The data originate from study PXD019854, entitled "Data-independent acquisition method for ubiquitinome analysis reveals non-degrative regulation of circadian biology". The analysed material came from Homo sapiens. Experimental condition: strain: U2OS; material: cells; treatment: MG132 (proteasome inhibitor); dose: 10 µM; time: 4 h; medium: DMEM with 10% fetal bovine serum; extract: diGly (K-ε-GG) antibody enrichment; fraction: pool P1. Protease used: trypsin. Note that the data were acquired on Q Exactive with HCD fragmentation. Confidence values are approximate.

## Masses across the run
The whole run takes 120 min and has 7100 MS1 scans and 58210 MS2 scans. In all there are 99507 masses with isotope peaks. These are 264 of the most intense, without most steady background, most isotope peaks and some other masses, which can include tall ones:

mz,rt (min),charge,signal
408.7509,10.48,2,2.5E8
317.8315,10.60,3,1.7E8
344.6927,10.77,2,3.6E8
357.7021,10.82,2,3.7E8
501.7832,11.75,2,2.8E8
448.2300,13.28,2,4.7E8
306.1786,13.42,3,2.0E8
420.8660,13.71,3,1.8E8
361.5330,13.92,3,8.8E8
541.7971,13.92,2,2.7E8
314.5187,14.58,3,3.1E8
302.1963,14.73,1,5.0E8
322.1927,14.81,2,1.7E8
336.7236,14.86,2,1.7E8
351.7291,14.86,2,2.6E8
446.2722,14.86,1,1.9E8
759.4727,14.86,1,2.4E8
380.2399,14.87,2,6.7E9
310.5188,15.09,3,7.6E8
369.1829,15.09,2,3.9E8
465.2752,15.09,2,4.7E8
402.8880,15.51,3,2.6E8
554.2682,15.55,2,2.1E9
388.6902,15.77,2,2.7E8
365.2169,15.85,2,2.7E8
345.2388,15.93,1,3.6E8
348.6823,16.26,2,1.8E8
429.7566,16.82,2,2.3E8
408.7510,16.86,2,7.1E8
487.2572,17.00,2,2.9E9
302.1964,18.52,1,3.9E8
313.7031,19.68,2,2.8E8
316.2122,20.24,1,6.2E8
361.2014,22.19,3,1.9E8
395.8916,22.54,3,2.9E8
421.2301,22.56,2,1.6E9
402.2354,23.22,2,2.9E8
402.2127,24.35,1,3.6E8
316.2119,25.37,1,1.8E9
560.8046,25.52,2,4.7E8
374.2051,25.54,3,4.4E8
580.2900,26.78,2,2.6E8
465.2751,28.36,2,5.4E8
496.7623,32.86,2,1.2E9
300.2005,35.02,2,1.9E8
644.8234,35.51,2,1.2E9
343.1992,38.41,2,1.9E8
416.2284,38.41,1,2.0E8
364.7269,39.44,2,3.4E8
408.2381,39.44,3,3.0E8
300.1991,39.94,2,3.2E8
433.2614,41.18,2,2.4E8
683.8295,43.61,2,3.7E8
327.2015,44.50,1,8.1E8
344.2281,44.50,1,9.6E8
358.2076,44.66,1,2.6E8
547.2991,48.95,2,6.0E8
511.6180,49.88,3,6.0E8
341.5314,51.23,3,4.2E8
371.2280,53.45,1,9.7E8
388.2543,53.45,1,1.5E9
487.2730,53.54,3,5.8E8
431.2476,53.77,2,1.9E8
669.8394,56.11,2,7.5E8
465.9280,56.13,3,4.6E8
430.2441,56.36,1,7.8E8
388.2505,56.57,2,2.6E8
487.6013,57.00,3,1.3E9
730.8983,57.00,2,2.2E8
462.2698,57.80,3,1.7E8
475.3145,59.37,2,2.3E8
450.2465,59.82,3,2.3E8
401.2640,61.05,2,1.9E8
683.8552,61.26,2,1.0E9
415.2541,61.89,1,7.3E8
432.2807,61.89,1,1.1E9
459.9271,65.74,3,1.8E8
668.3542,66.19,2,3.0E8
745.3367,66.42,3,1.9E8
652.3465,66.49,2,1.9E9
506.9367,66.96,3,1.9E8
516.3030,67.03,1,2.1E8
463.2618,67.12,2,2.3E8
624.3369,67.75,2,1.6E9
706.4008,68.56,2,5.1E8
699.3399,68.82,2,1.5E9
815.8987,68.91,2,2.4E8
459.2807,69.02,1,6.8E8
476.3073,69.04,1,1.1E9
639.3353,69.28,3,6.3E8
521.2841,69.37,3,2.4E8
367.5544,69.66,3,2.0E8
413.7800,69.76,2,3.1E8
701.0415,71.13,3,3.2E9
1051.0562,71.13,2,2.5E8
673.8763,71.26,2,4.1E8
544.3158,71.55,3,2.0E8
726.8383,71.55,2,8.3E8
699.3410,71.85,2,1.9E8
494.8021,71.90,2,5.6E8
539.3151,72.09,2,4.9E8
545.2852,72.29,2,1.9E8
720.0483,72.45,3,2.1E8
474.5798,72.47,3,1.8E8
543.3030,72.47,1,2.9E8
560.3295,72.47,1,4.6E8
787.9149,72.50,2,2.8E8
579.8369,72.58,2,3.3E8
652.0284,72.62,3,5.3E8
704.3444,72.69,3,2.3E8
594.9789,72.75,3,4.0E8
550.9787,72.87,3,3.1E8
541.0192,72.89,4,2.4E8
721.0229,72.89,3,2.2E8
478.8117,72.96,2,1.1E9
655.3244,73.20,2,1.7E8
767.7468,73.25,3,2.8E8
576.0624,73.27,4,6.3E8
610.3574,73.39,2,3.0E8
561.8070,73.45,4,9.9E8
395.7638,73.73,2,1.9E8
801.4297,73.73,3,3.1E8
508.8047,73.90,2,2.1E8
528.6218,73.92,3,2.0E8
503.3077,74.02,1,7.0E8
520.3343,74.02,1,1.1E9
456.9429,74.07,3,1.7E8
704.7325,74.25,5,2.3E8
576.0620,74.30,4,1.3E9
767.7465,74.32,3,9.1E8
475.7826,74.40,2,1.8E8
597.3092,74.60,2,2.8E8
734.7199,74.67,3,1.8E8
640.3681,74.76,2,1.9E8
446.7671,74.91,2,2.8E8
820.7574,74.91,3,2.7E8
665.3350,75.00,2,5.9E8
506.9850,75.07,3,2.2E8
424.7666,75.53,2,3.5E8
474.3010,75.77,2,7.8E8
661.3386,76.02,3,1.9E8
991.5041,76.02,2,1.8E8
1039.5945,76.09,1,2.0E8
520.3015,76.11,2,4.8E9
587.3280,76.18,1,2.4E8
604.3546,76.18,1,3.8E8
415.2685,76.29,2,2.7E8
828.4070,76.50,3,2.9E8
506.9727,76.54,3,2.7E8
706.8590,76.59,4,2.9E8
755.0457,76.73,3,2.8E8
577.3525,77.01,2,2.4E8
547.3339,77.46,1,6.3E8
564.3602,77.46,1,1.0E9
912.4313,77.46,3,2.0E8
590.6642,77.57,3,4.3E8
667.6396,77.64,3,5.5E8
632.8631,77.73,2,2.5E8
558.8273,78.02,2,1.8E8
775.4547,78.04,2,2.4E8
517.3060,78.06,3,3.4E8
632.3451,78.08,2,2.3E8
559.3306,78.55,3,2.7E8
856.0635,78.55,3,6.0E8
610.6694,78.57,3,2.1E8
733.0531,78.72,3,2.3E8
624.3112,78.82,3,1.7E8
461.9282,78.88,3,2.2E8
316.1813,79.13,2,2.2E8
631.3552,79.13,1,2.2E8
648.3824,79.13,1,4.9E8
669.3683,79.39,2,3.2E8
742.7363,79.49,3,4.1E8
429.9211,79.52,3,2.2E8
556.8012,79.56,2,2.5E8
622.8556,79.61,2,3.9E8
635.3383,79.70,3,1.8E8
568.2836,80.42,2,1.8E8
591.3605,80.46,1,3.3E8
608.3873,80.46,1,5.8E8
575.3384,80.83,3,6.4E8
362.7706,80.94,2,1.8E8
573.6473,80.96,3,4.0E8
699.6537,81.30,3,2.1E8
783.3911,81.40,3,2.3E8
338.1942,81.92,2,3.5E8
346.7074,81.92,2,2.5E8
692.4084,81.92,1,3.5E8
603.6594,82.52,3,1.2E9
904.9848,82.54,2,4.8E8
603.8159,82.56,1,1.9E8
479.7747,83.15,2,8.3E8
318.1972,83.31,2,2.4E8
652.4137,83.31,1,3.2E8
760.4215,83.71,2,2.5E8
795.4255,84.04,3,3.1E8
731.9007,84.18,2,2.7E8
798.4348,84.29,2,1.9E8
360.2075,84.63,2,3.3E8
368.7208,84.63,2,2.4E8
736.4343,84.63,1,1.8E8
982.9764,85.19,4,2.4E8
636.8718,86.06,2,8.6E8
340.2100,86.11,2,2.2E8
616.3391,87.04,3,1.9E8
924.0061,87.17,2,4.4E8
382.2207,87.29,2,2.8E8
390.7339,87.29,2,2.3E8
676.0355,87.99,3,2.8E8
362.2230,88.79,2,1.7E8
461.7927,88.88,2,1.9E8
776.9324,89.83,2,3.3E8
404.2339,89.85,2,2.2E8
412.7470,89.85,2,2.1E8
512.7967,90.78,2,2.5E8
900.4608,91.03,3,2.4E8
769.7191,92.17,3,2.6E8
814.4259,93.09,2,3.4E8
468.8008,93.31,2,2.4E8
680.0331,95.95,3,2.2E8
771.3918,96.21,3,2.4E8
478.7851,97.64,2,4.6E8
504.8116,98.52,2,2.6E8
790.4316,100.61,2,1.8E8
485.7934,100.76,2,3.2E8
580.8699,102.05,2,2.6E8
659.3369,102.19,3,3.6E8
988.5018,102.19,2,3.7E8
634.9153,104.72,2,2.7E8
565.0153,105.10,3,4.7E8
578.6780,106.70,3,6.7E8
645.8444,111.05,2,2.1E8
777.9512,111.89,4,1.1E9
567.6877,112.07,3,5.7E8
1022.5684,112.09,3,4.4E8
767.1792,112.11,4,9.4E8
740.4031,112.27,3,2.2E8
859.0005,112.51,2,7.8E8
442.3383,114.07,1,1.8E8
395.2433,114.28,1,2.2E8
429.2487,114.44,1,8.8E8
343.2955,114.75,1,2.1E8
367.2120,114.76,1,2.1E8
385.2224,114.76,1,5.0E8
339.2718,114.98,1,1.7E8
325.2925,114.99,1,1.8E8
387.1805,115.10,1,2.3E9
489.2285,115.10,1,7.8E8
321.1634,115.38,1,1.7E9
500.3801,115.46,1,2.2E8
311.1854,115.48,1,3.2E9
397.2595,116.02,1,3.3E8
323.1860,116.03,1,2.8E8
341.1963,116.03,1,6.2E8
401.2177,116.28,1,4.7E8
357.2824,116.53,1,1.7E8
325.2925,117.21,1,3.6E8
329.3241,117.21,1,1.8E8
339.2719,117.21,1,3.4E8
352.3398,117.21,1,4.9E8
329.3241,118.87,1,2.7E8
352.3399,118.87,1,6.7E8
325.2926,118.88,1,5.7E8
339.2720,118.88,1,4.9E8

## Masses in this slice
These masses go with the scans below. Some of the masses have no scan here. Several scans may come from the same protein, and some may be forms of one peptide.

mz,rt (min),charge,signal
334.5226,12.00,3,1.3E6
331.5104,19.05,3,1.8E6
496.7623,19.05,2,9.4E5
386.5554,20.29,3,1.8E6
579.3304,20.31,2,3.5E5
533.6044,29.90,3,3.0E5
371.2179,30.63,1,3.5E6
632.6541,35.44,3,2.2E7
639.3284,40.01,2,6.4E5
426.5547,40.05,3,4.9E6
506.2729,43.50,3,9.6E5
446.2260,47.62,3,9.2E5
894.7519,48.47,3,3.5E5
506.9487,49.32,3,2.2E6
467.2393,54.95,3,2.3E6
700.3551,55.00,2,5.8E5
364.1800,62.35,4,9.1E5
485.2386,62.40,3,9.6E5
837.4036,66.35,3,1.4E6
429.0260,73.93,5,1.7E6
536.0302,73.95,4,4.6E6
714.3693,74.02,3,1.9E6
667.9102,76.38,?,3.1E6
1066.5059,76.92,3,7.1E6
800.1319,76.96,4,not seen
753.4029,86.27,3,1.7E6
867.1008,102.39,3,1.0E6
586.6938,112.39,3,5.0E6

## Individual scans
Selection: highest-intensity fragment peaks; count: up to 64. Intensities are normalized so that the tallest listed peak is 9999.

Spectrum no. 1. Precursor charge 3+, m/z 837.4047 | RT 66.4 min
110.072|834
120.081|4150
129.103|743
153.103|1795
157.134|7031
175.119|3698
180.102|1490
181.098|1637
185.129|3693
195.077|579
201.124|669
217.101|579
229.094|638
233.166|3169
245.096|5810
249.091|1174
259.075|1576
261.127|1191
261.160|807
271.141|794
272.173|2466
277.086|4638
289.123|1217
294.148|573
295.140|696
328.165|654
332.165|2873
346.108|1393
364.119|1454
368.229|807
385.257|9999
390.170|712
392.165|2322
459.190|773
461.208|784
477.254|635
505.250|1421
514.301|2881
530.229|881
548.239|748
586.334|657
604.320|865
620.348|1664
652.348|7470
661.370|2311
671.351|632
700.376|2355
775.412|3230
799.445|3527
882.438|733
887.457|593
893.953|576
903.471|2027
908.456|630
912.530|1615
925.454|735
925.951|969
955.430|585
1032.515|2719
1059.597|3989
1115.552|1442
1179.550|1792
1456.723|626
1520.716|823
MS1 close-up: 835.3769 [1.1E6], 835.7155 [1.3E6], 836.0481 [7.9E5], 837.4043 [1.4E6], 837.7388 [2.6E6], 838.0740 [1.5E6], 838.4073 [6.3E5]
Matched peaks: 120.08 = F immonium; 157.13 = a2; 175.12 = y1; 185.13 = b2; 201.12 = int(SL); 229.09 = int(GGN); 249.09 = int(M[+15.9949]E-28); 259.08 = int(M[+15.9949]E-18); 261.13 = int(IM[+15.9949]); 277.09 = int(M[+15.9949]E); 332.17 = b3; 346.11 = int(M[+15.9949]ES-18); 364.12 = int(M[+15.9949]ES); 368.23 = y3-17; 385.26 = y3; 390.17 = int(IM[+15.9949]E); 461.21 = b4; 514.30 = y4; 530.23 = b5-18; 548.24 = b5; 661.37 = y5; 775.41 = y6; 903.47 = y7; 925.45 = y15^2; 925.95 = y15^2+i; 1032.52 = y8; 1115.55 = y9-64; 1179.55 = y9; 1456.72 = y13-64; 1520.72 = y13
Ranked matches:
- AIM[+15.9949]ESLSK[+114.0429]GGNIM[+15.9949]EQNFEPIR: firm

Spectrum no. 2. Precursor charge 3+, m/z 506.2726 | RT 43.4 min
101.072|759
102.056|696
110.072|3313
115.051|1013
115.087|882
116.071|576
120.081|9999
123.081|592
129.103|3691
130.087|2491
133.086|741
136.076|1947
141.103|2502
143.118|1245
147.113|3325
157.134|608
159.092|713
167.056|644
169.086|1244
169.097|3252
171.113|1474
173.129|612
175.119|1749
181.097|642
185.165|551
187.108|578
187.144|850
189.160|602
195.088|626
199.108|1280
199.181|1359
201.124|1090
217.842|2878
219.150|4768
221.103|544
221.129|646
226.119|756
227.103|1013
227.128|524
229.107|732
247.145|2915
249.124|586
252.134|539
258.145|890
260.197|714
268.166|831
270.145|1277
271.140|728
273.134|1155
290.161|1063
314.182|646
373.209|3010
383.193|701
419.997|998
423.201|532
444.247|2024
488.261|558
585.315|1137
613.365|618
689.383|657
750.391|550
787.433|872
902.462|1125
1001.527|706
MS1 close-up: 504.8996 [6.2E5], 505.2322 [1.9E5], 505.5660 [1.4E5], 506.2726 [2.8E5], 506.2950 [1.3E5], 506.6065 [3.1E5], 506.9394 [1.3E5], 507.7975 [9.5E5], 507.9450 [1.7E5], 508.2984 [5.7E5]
Matched peaks: no assignments
Ranked matches: not identified

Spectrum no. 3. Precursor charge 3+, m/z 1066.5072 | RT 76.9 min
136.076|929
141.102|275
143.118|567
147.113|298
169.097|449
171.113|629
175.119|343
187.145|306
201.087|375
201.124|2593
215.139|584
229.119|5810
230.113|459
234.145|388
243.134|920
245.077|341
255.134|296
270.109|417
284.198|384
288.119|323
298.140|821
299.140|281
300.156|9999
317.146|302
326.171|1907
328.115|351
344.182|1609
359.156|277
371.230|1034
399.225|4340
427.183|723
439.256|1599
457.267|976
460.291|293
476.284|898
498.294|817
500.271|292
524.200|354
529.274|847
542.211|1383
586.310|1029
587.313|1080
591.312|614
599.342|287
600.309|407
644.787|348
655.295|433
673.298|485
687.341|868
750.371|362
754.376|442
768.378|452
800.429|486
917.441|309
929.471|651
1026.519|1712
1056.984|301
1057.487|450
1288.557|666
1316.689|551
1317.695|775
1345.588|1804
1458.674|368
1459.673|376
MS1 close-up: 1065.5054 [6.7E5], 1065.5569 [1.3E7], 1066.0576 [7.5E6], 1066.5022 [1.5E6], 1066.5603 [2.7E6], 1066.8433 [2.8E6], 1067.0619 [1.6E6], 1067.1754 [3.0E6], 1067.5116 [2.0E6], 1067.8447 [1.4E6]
Matched peaks: 136.08 = Y immonium; 141.10 = int(AP-28); 143.12 = int(AV-28); 147.11 = y1; 169.10 = int(AP); 171.11 = int(AV); 201.09 = int(AE); 201.12 = a2; 229.12 = b2; 230.11 = int(TQ); 234.15 = y2; 245.08 = int(ED); 270.11 = int(SAE-18); 284.20 = int(LAV); 288.12 = int(SAE); 298.14 = int(EAP); 300.16 = b3; 317.15 = int(TQS); 359.16 = int(SAEA); 371.23 = a4; 399.23 = b4; 427.18 = int(PAEE); 476.28 = y3; 498.29 = b5; 542.21 = int(PAEED); 591.31 = y4; 599.34 = b6; 644.79 = y9^2; 655.30 = int(PAEEDL); 673.30 = y10^2; 754.38 = y5; 917.44 = y6; 1056.98 = y17^2; 1057.49 = y17^2+i; 1288.56 = y9; 1345.59 = y10; 1458.67 = y11; 1459.67 = y11+i
Ranked matches:
- DLAVVTQSAEAPAEEDLLGPNC[+57.0215]YYDK[+114.0429]SK: good
- DLAVVTQSAEAPAEEDLLGPNC[+57.0215]YYDKSK[+114.0429]: speculative

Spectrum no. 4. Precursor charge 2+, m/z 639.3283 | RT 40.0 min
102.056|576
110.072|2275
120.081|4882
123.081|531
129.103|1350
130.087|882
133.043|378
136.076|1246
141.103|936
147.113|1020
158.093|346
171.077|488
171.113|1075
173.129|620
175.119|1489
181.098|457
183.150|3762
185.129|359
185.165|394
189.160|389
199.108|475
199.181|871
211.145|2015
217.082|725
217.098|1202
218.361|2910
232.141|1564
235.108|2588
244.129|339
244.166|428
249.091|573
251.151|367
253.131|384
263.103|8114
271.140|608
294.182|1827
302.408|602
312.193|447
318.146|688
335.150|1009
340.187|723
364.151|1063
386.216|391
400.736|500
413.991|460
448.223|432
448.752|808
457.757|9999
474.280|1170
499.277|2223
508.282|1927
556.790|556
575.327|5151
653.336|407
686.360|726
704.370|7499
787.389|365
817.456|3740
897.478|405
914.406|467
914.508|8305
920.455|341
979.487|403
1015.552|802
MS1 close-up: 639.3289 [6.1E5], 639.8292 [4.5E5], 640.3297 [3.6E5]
Matched peaks: 102.06 = E immonium; 120.08 = F immonium; 158.09 = y1-17; 171.11 = int(TP-28); 175.12 = y1; 181.10 = int(TP-18); 183.15 = int(PL-28); 199.11 = int(TP); 211.15 = int(PL); 217.08 = int(DT); 232.14 = y2; 235.11 = a2; 263.10 = b2; 294.18 = int(TPL-18); 312.19 = int(TPL); 340.19 = int(PLE); 364.15 = b3; 448.75 = y7-18^2; 457.76 = y7^2; 474.28 = y3; 499.28 = y8-18^2; 508.28 = y8^2; 556.79 = y9-18^2; 575.33 = y4; 686.36 = y5-18; 704.37 = y5; 817.46 = y6; 897.48 = y7-17; 914.51 = y7; 1015.55 = y8
Ranked matches:
- FDTPLETK[+114.0429]GR: firm

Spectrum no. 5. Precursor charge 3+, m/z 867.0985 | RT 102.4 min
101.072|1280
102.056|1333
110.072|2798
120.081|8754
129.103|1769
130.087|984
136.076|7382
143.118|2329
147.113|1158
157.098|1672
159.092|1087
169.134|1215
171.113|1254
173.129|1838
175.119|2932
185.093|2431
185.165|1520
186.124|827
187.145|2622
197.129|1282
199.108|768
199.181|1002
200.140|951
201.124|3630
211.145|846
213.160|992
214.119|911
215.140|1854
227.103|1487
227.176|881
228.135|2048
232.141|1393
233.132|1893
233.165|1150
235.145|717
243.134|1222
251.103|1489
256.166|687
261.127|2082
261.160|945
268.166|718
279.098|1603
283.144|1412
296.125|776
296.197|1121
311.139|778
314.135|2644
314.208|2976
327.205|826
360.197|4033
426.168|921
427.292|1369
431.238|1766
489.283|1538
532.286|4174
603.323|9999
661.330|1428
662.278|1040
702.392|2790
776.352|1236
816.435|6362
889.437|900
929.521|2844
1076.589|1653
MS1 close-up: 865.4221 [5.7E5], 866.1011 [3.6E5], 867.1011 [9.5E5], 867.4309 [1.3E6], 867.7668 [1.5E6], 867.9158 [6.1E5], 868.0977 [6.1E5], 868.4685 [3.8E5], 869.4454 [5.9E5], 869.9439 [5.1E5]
Matched peaks: 101.07 = Q immonium; 102.06 = E immonium; 120.08 = F immonium; 136.08 = Y immonium; 143.12 = int(VA-28); 157.10 = a2; 171.11 = int(VA); 175.12 = y1; 185.09 = b2; 185.17 = int(LV-28); 186.12 = int(NV-28); 199.11 = int(PE-28); 200.14 = int(LN-28); 213.16 = int(LV); 214.12 = int(NV); 215.14 = int(EL-28); 227.10 = int(PE); 228.14 = int(LN); 232.14 = y2; 233.17 = int(FL-28); 243.13 = int(EL); 251.10 = int(DY-28); 261.16 = int(FL); 279.10 = int(DY); 283.14 = int(YF-28); 296.13 = b3-18; 311.14 = int(YF); 314.14 = b3; 327.21 = int(LNV); 360.20 = y3; 426.17 = int(DYF); 431.24 = y4; 532.29 = y5; 603.32 = y6; 662.28 = b6; 702.39 = y7; 816.44 = y8; 929.52 = y9; 1076.59 = y10
Ranked matches:
- SPEYNAK[+114.0429]ELVDYFLNVATAQGR: firm

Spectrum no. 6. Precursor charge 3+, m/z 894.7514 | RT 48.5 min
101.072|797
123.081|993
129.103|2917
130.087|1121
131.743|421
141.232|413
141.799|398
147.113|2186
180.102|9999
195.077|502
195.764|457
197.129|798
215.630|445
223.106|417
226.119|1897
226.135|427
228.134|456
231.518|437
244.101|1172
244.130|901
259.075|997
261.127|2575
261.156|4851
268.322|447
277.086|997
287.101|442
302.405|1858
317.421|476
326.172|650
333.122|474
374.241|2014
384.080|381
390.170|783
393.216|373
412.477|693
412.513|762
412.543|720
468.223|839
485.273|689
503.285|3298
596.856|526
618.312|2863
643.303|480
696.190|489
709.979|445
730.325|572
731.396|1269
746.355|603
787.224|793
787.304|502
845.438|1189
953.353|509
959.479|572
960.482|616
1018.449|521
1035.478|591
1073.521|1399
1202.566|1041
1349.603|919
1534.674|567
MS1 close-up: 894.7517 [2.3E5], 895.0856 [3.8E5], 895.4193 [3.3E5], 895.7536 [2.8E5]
Matched peaks: 101.07 = Q immonium; 129.10 = y1-18; 130.09 = y1-17; 147.11 = y1; 197.13 = b2-64; 228.13 = int(NL); 244.13 = y2-17; 259.08 = int(M[+15.9949]E-18); 261.13 = b2; 261.16 = y2; 277.09 = int(M[+15.9949]E); 326.17 = b3-64; 333.12 = int(GQM[+15.9949]); 374.24 = y3; 390.17 = b3; 485.27 = y4-18; 503.29 = y4; 618.31 = y5; 730.33 = y12-18^2; 731.40 = y6; 746.36 = b5; 845.44 = y7; 959.48 = y8; 960.48 = y8+i; 1018.45 = b8-17; 1035.48 = b8; 1073.52 = y9; 1202.57 = y10; 1349.60 = y11; 1534.67 = y13
Ranked matches:
- IM[+15.9949]ENK[+114.0429]TTSLGQM[+15.9949]ENNNLDELNK: firm

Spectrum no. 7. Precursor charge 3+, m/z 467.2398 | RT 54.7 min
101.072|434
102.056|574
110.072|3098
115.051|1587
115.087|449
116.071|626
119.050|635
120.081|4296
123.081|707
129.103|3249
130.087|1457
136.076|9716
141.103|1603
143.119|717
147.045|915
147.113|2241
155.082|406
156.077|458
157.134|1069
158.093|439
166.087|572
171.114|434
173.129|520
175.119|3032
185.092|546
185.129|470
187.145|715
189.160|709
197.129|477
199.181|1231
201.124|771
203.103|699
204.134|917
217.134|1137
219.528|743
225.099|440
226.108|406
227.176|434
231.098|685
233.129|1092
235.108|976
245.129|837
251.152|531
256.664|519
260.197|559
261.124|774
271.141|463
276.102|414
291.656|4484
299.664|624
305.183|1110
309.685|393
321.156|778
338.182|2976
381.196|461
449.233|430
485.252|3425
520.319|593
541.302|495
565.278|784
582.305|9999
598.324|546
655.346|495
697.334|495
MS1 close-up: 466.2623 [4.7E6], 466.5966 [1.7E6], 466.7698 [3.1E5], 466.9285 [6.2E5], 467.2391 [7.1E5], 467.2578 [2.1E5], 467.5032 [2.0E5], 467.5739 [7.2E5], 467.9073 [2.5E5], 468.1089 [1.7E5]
Matched peaks: 120.08 = F immonium; 136.08 = Y immonium; 158.09 = y1-17; 175.12 = y1; 217.13 = int(PF-28); 233.13 = a2; 245.13 = int(PF); 261.12 = b2; 291.66 = y4^2; 321.16 = y2-17; 338.18 = y2; 449.23 = b7-18^2; 485.25 = y3; 565.28 = y4-17; 582.31 = y4; 655.35 = int(PTK[+114.0429]VD); 697.33 = y5
Ranked matches:
- YPTK[+114.0429]VDPFYR: firm

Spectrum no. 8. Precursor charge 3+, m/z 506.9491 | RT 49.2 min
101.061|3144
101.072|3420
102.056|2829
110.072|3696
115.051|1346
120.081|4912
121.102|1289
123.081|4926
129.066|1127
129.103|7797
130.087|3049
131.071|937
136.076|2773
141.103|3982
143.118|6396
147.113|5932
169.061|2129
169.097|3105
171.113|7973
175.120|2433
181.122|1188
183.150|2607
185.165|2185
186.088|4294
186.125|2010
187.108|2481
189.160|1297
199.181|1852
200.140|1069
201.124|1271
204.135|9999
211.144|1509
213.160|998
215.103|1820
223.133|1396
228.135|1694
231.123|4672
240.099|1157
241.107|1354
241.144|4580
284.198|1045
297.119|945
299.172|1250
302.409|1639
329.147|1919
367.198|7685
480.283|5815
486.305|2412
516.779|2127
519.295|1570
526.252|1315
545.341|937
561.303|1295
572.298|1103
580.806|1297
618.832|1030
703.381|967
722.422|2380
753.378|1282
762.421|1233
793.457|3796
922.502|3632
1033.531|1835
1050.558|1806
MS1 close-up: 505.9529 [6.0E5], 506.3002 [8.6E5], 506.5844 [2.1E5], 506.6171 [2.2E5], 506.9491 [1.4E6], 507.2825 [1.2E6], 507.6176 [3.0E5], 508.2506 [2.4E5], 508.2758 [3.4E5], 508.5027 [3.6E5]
Matched peaks: 101.07 = Q immonium; 102.06 = E immonium; 129.10 = y1-18; 130.09 = y1-17; 136.08 = Y immonium; 143.12 = a2; 147.11 = y1; 171.11 = b2; 186.09 = int(GQ); 186.13 = y2-18; 187.11 = y2-17; 204.14 = y2; 228.14 = int(GLG); 284.20 = b3; 299.17 = int(LGQ); 329.15 = int(QEA); 367.20 = y3; 480.28 = y4; 516.78 = y8-18^2; 519.30 = int(K[+114.0429]LY); 580.81 = y9-18^2; 703.38 = y12^2; 722.42 = y5; 793.46 = y6; 922.50 = y7; 1033.53 = y8-17; 1050.56 = y8
Ranked matches:
- LGLGQQEAK[+114.0429]LYGK: firm

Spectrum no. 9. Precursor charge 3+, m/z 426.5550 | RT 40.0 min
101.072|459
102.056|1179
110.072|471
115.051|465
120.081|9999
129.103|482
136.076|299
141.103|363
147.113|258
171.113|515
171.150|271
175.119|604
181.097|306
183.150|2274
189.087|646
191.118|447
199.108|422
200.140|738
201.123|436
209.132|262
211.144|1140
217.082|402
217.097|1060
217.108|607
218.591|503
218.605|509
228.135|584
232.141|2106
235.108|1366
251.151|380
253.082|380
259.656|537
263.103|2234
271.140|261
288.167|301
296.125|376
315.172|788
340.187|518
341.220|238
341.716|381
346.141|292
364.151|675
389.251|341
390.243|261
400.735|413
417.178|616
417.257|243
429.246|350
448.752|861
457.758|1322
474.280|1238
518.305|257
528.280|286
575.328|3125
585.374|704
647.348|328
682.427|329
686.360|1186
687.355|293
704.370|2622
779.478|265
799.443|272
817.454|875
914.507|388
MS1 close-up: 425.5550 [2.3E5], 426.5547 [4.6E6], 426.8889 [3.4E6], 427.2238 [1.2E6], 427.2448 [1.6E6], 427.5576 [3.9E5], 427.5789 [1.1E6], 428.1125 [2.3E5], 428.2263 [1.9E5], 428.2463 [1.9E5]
The same neutral mass as scan 4, at another charge and at about the same time. Shared peaks include scan 4's y1, y2, y3, y4, y5, y6, y7 and y7^2.
Matched peaks: 102.06 = E immonium; 120.08 = F immonium; 171.11 = int(TP-28); 175.12 = y1; 181.10 = int(TP-18); 183.15 = int(PL-28); 189.09 = int(DT-28); 199.11 = int(TP); 211.14 = int(PL); 217.08 = int(DT); 232.14 = y2; 235.11 = a2; 263.10 = b2; 288.17 = y4^2; 340.19 = int(PLE); 346.14 = b3-18; 364.15 = b3; 448.75 = y7-18^2; 457.76 = y7^2; 474.28 = y3; 575.33 = y4; 686.36 = y5-18; 704.37 = y5; 799.44 = y6-18; 817.45 = y6; 914.51 = y7
Ranked matches:
- FDTPLETK[+114.0429]GR: firm

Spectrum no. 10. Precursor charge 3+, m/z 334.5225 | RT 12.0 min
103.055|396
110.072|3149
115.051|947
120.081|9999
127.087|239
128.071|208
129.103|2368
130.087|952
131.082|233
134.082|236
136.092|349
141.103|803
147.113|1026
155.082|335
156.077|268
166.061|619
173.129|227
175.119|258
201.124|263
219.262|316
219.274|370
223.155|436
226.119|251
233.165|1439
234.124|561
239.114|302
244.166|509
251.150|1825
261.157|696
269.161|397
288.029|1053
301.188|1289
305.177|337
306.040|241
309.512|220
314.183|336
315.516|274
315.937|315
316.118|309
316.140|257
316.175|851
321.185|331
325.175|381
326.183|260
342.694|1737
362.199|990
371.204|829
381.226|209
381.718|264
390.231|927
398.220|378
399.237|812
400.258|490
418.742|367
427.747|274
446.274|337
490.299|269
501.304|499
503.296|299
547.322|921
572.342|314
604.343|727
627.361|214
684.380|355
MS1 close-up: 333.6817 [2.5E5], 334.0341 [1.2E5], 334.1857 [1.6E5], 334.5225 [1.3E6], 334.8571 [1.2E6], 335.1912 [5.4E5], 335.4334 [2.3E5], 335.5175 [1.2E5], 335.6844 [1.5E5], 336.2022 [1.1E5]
Matched peaks: 110.07 = H immonium; 120.08 = F immonium; 129.10 = y1-18; 130.09 = y1-17; 131.08 = y2^2; 147.11 = y1; 223.16 = int(LH-28); 233.17 = a2; 239.11 = int(HT); 251.15 = int(LH); 362.20 = b5-18^2; 371.20 = b5^2; 398.22 = b3; 418.74 = y6-18^2; 427.75 = y6^2; 503.30 = y3; 604.34 = y4
Ranked matches:
- FLHTK[+114.0429]NK: firm

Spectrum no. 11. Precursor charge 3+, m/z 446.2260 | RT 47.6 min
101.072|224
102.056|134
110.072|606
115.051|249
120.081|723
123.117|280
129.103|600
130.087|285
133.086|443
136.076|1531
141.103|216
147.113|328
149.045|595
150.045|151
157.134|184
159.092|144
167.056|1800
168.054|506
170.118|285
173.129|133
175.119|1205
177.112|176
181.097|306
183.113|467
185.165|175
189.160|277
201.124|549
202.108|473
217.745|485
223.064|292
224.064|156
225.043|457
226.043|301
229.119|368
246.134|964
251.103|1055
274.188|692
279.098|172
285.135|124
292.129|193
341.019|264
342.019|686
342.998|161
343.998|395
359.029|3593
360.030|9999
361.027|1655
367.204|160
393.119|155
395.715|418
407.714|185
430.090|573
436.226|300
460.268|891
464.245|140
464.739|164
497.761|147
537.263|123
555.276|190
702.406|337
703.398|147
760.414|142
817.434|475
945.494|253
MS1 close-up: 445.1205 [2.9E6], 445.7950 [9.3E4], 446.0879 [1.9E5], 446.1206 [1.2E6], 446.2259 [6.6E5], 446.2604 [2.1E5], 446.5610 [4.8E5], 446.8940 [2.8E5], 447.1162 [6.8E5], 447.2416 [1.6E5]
Matched peaks: 101.07 = Q immonium; 136.08 = Y immonium; 159.09 = W immonium; 175.12 = y1; 201.12 = a2; 229.12 = b2; 274.19 = y2; 460.27 = y3; 464.25 = y6-18^2; 464.74 = y6-17^2; 702.41 = y4; 817.43 = y5; 945.49 = y6
Ranked matches:
- LDYQDK[+114.0429]WVR: firm

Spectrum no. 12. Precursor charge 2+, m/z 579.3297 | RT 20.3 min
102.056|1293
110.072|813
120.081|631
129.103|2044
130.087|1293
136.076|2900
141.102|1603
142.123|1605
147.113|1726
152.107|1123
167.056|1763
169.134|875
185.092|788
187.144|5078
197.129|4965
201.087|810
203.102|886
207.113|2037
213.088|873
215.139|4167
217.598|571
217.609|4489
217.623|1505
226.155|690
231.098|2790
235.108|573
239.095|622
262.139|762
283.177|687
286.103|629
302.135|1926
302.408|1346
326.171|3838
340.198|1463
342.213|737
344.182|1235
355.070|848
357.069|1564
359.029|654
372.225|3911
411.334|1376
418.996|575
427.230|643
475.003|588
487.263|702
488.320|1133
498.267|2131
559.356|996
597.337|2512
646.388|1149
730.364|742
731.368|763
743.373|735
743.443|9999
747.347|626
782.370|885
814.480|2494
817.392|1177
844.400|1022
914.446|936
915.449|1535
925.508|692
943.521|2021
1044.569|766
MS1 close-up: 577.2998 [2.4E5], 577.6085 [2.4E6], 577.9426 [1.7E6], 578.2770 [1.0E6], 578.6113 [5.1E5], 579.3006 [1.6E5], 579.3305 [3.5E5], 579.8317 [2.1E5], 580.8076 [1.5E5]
Matched peaks: 102.06 = E immonium; 129.10 = y1-18; 130.09 = y1-17; 147.11 = y1; 185.09 = int(PS); 187.14 = a2; 197.13 = b2-18; 201.09 = int(EA); 203.10 = int(TE-28); 213.09 = int(TE-18); 215.14 = b2; 231.10 = int(TE); 302.14 = int(TEA); 326.17 = b3-18; 342.21 = int(K[+114.0429]V); 344.18 = b3; 372.23 = y6^2; 488.32 = y3; 498.27 = int(PSAK[+114.0429]); 559.36 = y4; 597.34 = int(PSAK[+114.0429]V); 646.39 = y5; 743.44 = y6; 814.48 = y7; 925.51 = y8-18; 943.52 = y8; 1044.57 = y9
Ranked matches:
- LTEAPSAK[+114.0429]VK: firm

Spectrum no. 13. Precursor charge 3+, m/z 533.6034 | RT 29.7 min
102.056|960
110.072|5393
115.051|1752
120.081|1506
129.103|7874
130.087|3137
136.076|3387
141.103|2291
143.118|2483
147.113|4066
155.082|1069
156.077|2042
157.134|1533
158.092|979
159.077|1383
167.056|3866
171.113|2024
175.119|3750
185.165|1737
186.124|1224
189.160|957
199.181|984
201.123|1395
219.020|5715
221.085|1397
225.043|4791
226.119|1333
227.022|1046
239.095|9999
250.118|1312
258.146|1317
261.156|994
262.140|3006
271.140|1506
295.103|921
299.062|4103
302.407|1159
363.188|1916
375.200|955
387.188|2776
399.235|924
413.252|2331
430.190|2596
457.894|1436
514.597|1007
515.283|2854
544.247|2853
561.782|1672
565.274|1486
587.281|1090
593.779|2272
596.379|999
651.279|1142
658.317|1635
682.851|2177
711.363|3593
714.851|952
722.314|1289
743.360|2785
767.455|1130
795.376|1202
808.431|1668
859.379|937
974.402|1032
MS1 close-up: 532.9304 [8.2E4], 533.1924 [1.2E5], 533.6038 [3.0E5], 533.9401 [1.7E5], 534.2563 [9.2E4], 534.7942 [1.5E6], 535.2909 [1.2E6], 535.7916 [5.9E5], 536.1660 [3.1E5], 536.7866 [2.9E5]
Matched peaks: 102.06 = E immonium; 110.07 = H immonium; 143.12 = a2; 158.09 = y1-17; 171.11 = b2; 175.12 = y1; 375.20 = y3; 399.24 = int(GK[+114.0429]V); 413.25 = b3; 430.19 = y7^2; 544.25 = y9^2; 561.78 = y10-64^2; 587.28 = y5-64; 593.78 = y10^2; 651.28 = y5; 658.32 = y6-64; 682.85 = y11-64^2; 711.36 = y12-64^2; 714.85 = y11^2; 722.31 = y6; 743.36 = y12^2; 795.38 = y7-64; 859.38 = y7; 974.40 = y8
Ranked matches:
- IGK[+114.0429]VLDHAM[+15.9949]EAER: firm

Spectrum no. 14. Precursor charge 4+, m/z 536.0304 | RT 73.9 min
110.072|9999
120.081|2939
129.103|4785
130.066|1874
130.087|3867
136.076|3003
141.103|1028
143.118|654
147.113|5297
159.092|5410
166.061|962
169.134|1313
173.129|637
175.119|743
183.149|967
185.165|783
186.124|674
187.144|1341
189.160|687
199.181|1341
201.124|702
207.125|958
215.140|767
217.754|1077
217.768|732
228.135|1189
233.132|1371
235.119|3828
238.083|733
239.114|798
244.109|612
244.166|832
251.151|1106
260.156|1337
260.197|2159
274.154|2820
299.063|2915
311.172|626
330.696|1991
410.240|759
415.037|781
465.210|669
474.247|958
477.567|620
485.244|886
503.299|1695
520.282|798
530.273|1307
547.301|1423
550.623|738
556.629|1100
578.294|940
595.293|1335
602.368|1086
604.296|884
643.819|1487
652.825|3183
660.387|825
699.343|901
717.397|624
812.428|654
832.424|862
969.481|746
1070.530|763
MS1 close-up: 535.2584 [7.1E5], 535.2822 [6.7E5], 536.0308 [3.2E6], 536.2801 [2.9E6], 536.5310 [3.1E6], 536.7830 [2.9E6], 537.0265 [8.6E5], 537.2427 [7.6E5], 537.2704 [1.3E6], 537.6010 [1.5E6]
Matched peaks: 110.07 = H immonium; 129.10 = y1-18; 130.09 = y1-17; 147.11 = y1; 159.09 = W immonium; 207.13 = int(PH-28); 228.14 = int(LN); 233.13 = a2; 235.12 = int(PH); 239.11 = int(HT); 244.11 = int(GW); 251.15 = int(HL); 260.20 = y2; 311.17 = b3-64; 410.24 = b4-64; 485.24 = y8^2; 503.30 = y4; 547.30 = b5-64; 556.63 = y14^3; 595.29 = y10-18^2; 602.37 = y5; 604.30 = y10^2; 643.82 = y11-18^2; 652.83 = y11^2; 660.39 = b6-64; 717.40 = y6; 832.42 = y7; 969.48 = y8; 1070.53 = y9
Ranked matches:
- M[+15.9949]LNVHLLPHTHDDVGWLK: firm

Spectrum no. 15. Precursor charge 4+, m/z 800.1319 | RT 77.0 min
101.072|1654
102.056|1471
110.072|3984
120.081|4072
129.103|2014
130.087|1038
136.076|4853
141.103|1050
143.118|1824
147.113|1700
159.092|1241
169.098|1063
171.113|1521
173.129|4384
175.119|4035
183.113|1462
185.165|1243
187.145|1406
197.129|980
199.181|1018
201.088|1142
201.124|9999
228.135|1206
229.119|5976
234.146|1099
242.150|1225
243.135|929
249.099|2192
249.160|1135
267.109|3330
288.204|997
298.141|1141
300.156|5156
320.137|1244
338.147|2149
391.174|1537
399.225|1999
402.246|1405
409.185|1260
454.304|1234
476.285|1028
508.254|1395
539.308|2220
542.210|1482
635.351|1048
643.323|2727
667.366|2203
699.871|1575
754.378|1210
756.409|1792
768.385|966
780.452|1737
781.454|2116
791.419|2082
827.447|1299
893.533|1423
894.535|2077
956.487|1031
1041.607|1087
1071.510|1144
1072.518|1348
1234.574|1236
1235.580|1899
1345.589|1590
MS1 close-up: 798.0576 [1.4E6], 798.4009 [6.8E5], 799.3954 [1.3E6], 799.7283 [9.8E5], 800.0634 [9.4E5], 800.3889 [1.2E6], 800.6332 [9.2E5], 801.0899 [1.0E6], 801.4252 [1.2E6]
Same neutral mass as scan 3, in a different charge state and at about the same time. Recurring here: that scan's b2, b3, b4, y1, y2, y3, y5 and y10.
Matched peaks: 101.07 = Q immonium; 102.06 = E immonium; 129.10 = y1-18; 130.09 = y1-17; 136.08 = Y immonium; 147.11 = y1; 201.12 = a2; 229.12 = b2; 234.15 = y2; 298.14 = int(EAP); 300.16 = b3; 399.23 = b4; 476.29 = y3; 542.21 = int(PAEED); 754.38 = y5; 1345.59 = y10
Ranked matches:
- DLAVVTQSAEAPAEEDLLGPNC[+57.0215]YYDK[+114.0429]SK: good

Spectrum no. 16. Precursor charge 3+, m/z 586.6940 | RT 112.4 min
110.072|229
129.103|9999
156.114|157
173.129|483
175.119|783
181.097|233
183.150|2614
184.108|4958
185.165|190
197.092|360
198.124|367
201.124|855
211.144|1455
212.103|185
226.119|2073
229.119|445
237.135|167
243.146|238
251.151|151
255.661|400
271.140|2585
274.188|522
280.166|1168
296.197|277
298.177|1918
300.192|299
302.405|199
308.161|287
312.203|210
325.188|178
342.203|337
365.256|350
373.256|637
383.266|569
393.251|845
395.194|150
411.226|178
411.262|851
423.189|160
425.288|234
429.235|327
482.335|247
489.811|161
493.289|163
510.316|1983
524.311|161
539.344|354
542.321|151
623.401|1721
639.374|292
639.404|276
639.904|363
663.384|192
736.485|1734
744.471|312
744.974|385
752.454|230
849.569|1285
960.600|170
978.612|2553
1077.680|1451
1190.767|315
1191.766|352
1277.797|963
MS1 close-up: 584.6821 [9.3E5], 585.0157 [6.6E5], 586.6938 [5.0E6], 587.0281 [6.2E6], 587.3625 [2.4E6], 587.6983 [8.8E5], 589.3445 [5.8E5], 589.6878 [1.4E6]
Matched peaks: 110.07 = H immonium; 129.10 = a1; 173.13 = int(LS-28); 175.12 = y1; 183.15 = int(PL-28); 184.11 = int(NP-28); 201.12 = int(LS); 211.14 = int(PL); 212.10 = int(NP); 229.12 = int(VE); 237.14 = int(HV); 243.15 = a2; 251.15 = int(LH); 255.66 = y4^2; 271.14 = b2; 274.19 = y2; 280.17 = int(PLS-18); 298.18 = int(PLS); 300.19 = int(SLV); 312.20 = y5^2; 325.19 = int(NPL); 342.20 = int(LVE); 373.26 = y3; 411.26 = int(PLSL); 425.29 = y7^2; 429.24 = int(SLVE); 489.81 = y8^2; 493.29 = y4-17; 510.32 = y4; 539.34 = y9^2; 623.40 = y5; 639.37 = int(PLSLVE); 639.40 = y11^2; 639.90 = y11^2+i; 663.38 = b6-18; 736.49 = y6; 744.47 = y13^2; 744.97 = y13^2+i; 849.57 = y7; 960.60 = y8-18; 978.61 = y8; 1077.68 = y9; 1190.77 = y10; 1191.77 = y10+i; 1277.80 = y11
Ranked matches:
- [+57.0215]-VNPLSLVEIILHVVR: fair

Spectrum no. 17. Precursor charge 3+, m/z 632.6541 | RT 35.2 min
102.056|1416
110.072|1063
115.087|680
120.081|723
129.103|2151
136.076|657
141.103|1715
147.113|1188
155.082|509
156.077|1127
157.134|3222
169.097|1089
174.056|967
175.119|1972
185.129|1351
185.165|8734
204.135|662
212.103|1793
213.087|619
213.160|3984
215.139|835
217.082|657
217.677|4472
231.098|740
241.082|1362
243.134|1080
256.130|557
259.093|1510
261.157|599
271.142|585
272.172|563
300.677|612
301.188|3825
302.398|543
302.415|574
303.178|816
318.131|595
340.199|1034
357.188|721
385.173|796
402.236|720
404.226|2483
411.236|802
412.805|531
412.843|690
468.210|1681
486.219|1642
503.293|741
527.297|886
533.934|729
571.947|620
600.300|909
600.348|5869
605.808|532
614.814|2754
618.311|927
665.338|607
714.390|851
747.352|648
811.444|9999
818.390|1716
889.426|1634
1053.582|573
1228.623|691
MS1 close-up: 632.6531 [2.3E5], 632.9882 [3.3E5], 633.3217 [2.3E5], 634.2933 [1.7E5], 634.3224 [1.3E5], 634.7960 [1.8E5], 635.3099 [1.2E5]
Matched peaks: 102.06 = E immonium; 175.12 = y1; 185.17 = a2; 213.16 = b2; 300.68 = y5^2; 303.18 = y2; 404.23 = y3; 503.29 = y4; 527.30 = y8^2; 600.35 = y5; 714.39 = y6; 811.44 = y7; 1053.58 = y8
Ranked matches:
- VLEEEENK[+114.0429]PNPVTQR: firm

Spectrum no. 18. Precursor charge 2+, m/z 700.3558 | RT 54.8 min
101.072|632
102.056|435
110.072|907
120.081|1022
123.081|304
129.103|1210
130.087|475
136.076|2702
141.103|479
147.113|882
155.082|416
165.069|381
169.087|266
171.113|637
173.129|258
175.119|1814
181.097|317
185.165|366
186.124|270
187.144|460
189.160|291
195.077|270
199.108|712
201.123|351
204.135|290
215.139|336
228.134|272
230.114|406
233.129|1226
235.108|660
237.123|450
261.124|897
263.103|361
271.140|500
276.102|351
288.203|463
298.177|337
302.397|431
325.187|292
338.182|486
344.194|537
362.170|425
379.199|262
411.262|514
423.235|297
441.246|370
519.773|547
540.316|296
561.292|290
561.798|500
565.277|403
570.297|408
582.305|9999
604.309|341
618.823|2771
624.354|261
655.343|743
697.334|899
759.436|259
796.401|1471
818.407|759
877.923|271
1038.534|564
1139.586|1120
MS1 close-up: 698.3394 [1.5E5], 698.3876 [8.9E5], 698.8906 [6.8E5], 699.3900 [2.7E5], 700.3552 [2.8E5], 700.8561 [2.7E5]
The same neutral mass as scan 7, in a different charge state and at about the same time. Shared peaks include scan 7's b2, y1, y2, y4 and y5.
Matched peaks: 120.08 = F immonium; 136.08 = Y immonium; 171.11 = int(PT-28); 175.12 = y1; 181.10 = int(PT-18); 199.11 = int(PT); 233.13 = a2; 261.12 = b2; 338.18 = y2; 344.19 = int(TK[+114.0429]); 362.17 = b3; 423.24 = int(PTK[+114.0429]-18); 441.25 = int(PTK[+114.0429]); 519.77 = y7^2; 540.32 = int(PTK[+114.0429]V); 561.29 = y8-18^2; 565.28 = y4-17; 570.30 = y8^2; 582.31 = y4; 604.31 = b4; 618.82 = y9^2; 655.34 = int(PTK[+114.0429]VD); 697.33 = y5; 796.40 = y6; 818.41 = b6; 1038.53 = y7; 1139.59 = y8
Ranked matches:
- YPTK[+114.0429]VDPFYR: firm

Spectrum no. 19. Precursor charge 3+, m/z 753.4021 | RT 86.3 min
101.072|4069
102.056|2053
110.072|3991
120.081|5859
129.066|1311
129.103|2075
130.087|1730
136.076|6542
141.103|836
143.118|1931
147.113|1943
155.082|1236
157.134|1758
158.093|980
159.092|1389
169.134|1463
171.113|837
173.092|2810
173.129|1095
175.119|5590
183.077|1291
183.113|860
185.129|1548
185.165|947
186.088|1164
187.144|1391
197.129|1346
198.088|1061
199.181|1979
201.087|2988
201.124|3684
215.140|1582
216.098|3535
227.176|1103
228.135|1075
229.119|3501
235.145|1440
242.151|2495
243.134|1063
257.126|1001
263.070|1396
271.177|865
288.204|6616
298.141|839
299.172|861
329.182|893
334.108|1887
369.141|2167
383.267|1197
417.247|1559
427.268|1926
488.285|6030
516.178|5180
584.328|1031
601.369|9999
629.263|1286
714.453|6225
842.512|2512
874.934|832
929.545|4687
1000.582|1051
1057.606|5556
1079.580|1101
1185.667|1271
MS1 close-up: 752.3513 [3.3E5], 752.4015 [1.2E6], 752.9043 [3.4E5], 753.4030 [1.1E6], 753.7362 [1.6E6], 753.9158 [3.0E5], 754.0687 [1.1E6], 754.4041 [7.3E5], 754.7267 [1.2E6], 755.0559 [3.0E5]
Matched peaks: 101.07 = Q immonium; 102.06 = a1; 129.07 = int(GA); 157.13 = int(AL-28); 158.09 = y1-17; 173.09 = a2; 175.12 = y1; 183.08 = b2-18; 185.13 = int(AL); 186.09 = int(QG); 198.09 = int(SQ-18); 199.18 = int(II-28); 201.09 = b2; 215.14 = int(EI-28); 216.10 = int(SQ); 227.18 = int(II); 242.15 = int(LQ); 243.13 = int(EI); 257.13 = int(QGA); 263.07 = int(DM[+15.9949]); 271.18 = y2-17; 288.20 = y2; 299.17 = int(LQG); 329.18 = int(SQI); 334.11 = int(ADM[+15.9949]); 369.14 = b4-18; 417.25 = y3; 427.27 = int(LK[+114.0429]A); 488.29 = y4; 516.18 = b5-18; 584.33 = y11-18^2; 601.37 = y5; 629.26 = b6-18; 714.45 = y6; 842.51 = y7; 929.55 = y8; 1000.58 = y9; 1057.61 = y10; 1185.67 = y11
Ranked matches:
- EAADM[+15.9949]LK[+114.0429]ALQGASQIIAEIR: firm

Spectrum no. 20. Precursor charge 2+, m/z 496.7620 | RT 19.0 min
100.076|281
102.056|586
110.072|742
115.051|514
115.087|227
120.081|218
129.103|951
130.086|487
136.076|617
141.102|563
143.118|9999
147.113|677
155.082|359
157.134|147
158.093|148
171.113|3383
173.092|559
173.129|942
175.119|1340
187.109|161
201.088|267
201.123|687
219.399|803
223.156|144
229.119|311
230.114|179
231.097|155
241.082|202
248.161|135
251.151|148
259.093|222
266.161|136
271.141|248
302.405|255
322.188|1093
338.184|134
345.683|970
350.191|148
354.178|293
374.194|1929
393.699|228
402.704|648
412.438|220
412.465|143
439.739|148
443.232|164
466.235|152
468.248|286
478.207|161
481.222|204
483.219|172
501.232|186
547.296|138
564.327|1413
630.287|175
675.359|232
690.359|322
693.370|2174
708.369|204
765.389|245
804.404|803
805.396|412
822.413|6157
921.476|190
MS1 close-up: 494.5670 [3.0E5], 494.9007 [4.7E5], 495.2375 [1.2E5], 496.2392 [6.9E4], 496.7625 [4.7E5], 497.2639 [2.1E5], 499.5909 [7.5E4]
Matched peaks: 102.06 = E immonium; 120.08 = F immonium; 143.12 = a2; 158.09 = y1-17; 171.11 = b2; 175.12 = y1; 201.12 = int(VE-28); 229.12 = int(VE); 231.10 = int(EE-28); 241.08 = int(EE-18); 259.09 = int(EE); 322.19 = y2; 338.18 = y4-18^2; 402.70 = y5-18^2; 483.22 = int(EEK[+114.0429]-18); 501.23 = int(EEK[+114.0429]); 547.30 = y3-17; 564.33 = y3; 675.36 = y4-18; 693.37 = y4; 804.40 = y5-18; 822.41 = y5; 921.48 = y6
Ranked matches:
- AVEEK[+114.0429]FR: firm

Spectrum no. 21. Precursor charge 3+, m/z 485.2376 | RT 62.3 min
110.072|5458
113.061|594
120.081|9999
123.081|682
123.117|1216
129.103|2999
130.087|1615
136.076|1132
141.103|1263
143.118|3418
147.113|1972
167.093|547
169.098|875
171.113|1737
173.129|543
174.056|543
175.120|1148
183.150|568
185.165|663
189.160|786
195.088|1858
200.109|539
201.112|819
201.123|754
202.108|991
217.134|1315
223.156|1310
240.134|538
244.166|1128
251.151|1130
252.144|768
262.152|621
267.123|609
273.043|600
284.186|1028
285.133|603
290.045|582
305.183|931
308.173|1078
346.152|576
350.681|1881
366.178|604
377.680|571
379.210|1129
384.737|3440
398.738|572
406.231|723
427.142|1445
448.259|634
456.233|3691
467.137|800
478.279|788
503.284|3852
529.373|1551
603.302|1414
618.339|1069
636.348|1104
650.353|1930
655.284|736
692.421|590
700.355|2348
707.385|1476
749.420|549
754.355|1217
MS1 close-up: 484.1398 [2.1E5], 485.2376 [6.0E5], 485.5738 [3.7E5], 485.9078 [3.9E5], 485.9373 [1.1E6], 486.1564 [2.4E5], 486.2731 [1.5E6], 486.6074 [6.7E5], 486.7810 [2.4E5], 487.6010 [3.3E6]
Matched peaks: 110.07 = H immonium; 120.08 = F immonium; 143.12 = a2; 171.11 = b2; 175.12 = y1; 200.11 = y3^2; 262.15 = y2; 350.68 = y6^2; 366.18 = int(HID); 377.68 = b6^2; 456.23 = y4; 603.30 = y5; 700.36 = y6; 754.36 = b6
Ranked matches:
- VAW[+31.9898]HIDPFGHSR: good

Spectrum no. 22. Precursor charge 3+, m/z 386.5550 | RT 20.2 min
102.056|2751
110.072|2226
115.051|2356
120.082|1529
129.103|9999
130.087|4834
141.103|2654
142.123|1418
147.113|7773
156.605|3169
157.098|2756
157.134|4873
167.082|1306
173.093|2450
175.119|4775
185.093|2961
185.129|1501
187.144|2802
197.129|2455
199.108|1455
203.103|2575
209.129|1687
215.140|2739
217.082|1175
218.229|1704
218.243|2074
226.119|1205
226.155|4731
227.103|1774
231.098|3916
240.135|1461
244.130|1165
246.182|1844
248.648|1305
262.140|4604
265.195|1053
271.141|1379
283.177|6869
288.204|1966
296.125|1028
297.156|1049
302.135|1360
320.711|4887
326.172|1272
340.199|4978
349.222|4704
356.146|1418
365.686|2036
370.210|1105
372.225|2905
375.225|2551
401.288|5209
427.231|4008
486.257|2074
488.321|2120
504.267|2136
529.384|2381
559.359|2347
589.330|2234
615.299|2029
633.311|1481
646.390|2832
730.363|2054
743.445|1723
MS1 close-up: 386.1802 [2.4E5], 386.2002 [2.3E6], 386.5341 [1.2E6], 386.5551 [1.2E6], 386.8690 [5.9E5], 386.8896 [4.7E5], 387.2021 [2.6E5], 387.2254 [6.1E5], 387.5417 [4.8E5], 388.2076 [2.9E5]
The same neutral mass as scan 12, at another charge and at about the same time. Shared peaks include scan 12's b2, y1, y3, y4, y5, y6 and y6^2.
Matched peaks: 102.06 = E immonium; 129.10 = y1-18; 130.09 = y1-17; 147.11 = y1; 187.14 = a2; 197.13 = b2-18; 215.14 = b2; 246.18 = y2; 302.14 = int(TEA); 326.17 = b3-18; 372.23 = y6^2; 488.32 = y3; 559.36 = y4; 646.39 = y5; 743.45 = y6
Ranked matches:
- LTEAPSAK[+114.0429]VK: firm

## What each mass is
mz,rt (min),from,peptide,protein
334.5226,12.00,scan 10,FLHTK[+114.0429]NK,DNM1L
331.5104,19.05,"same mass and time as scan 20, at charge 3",AVEEK[+114.0429]FR,SPTBN2
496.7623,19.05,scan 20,AVEEK[+114.0429]FR,SPTBN2
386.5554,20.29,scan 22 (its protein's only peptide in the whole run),LTEAPSAK[+114.0429]VK,MPHOSPH8 (rests on one peptide)
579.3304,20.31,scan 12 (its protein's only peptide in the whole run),LTEAPSAK[+114.0429]VK,MPHOSPH8 (rests on one peptide)
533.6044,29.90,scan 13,IGK[+114.0429]VLDHAM[+15.9949]EAER,SPTBN2
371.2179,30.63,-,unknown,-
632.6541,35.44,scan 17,VLEEEENK[+114.0429]PNPVTQR,HMGCR
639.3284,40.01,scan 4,FDTPLETK[+114.0429]GR,MAN2B1
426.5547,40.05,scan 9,FDTPLETK[+114.0429]GR,MAN2B1
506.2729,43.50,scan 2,unknown,-
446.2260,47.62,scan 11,LDYQDK[+114.0429]WVR,MAN2B1
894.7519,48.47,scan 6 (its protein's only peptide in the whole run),IM[+15.9949]ENK[+114.0429]TTSLGQM[+15.9949]ENNNLDELNK,GIN1 (rests on one peptide)
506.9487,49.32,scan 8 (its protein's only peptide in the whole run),LGLGQQEAK[+114.0429]LYGK,TET3 (rests on one peptide)
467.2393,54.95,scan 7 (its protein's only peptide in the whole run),YPTK[+114.0429]VDPFYR,AUTS2 (rests on one peptide)
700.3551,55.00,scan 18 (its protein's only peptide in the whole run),YPTK[+114.0429]VDPFYR,AUTS2 (rests on one peptide)
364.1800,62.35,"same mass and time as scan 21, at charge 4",VAW[+31.9898]HIDPFGHSR,MAN2B1
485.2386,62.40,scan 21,VAW[+31.9898]HIDPFGHSR,MAN2B1
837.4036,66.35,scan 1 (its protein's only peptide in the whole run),AIM[+15.9949]ESLSK[+114.0429]GGNIM[+15.9949]EQNFEPIR,ANKRD13C (rests on one peptide)
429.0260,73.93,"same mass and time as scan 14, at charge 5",M[+15.9949]LNVHLLPHTHDDVGWLK,MAN2B1
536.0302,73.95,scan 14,M[+15.9949]LNVHLLPHTHDDVGWLK,MAN2B1
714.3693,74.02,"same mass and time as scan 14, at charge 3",M[+15.9949]LNVHLLPHTHDDVGWLK,MAN2B1
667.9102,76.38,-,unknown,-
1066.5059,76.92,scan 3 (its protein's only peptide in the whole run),DLAVVTQSAEAPAEEDLLGPNC[+57.0215]YYDK[+114.0429]SK (site uncertain),LSM14B (rests on one peptide)
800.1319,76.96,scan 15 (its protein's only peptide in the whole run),DLAVVTQSAEAPAEEDLLGPNC[+57.0215]YYDK[+114.0429]SK,LSM14B (rests on one peptide)
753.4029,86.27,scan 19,EAADM[+15.9949]LK[+114.0429]ALQGASQIIAEIR,DNM1L
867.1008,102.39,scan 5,SPEYNAK[+114.0429]ELVDYFLNVATAQGR,MAN2B1
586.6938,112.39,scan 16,[+57.0215]-VNPLSLVEIILHVVR (uncertain),"PSMD13, if the peptide is right"

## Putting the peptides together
- Scans 4, 5, 9, 11, 14 and 21: 5 peptides of Lysosomal alpha-mannosidase (MAN2B1, O00754). These scans cover residues 62-79, 191-202, 221-229, 284-305 and 733-742 of its 1011 residues.
- Scans 10 and 19: 2 peptides of Dynamin-1-like protein (DNM1L, O00429). These scans cover residues 93-99 and 712-731 of its 736 residues.
- Scans 13 and 20: 2 peptides of Spectrin beta chain, non-erythrocytic 2 (SPTBN2, O15020). These scans cover residues 293-305 and 1465-1471 of its 2390 residues.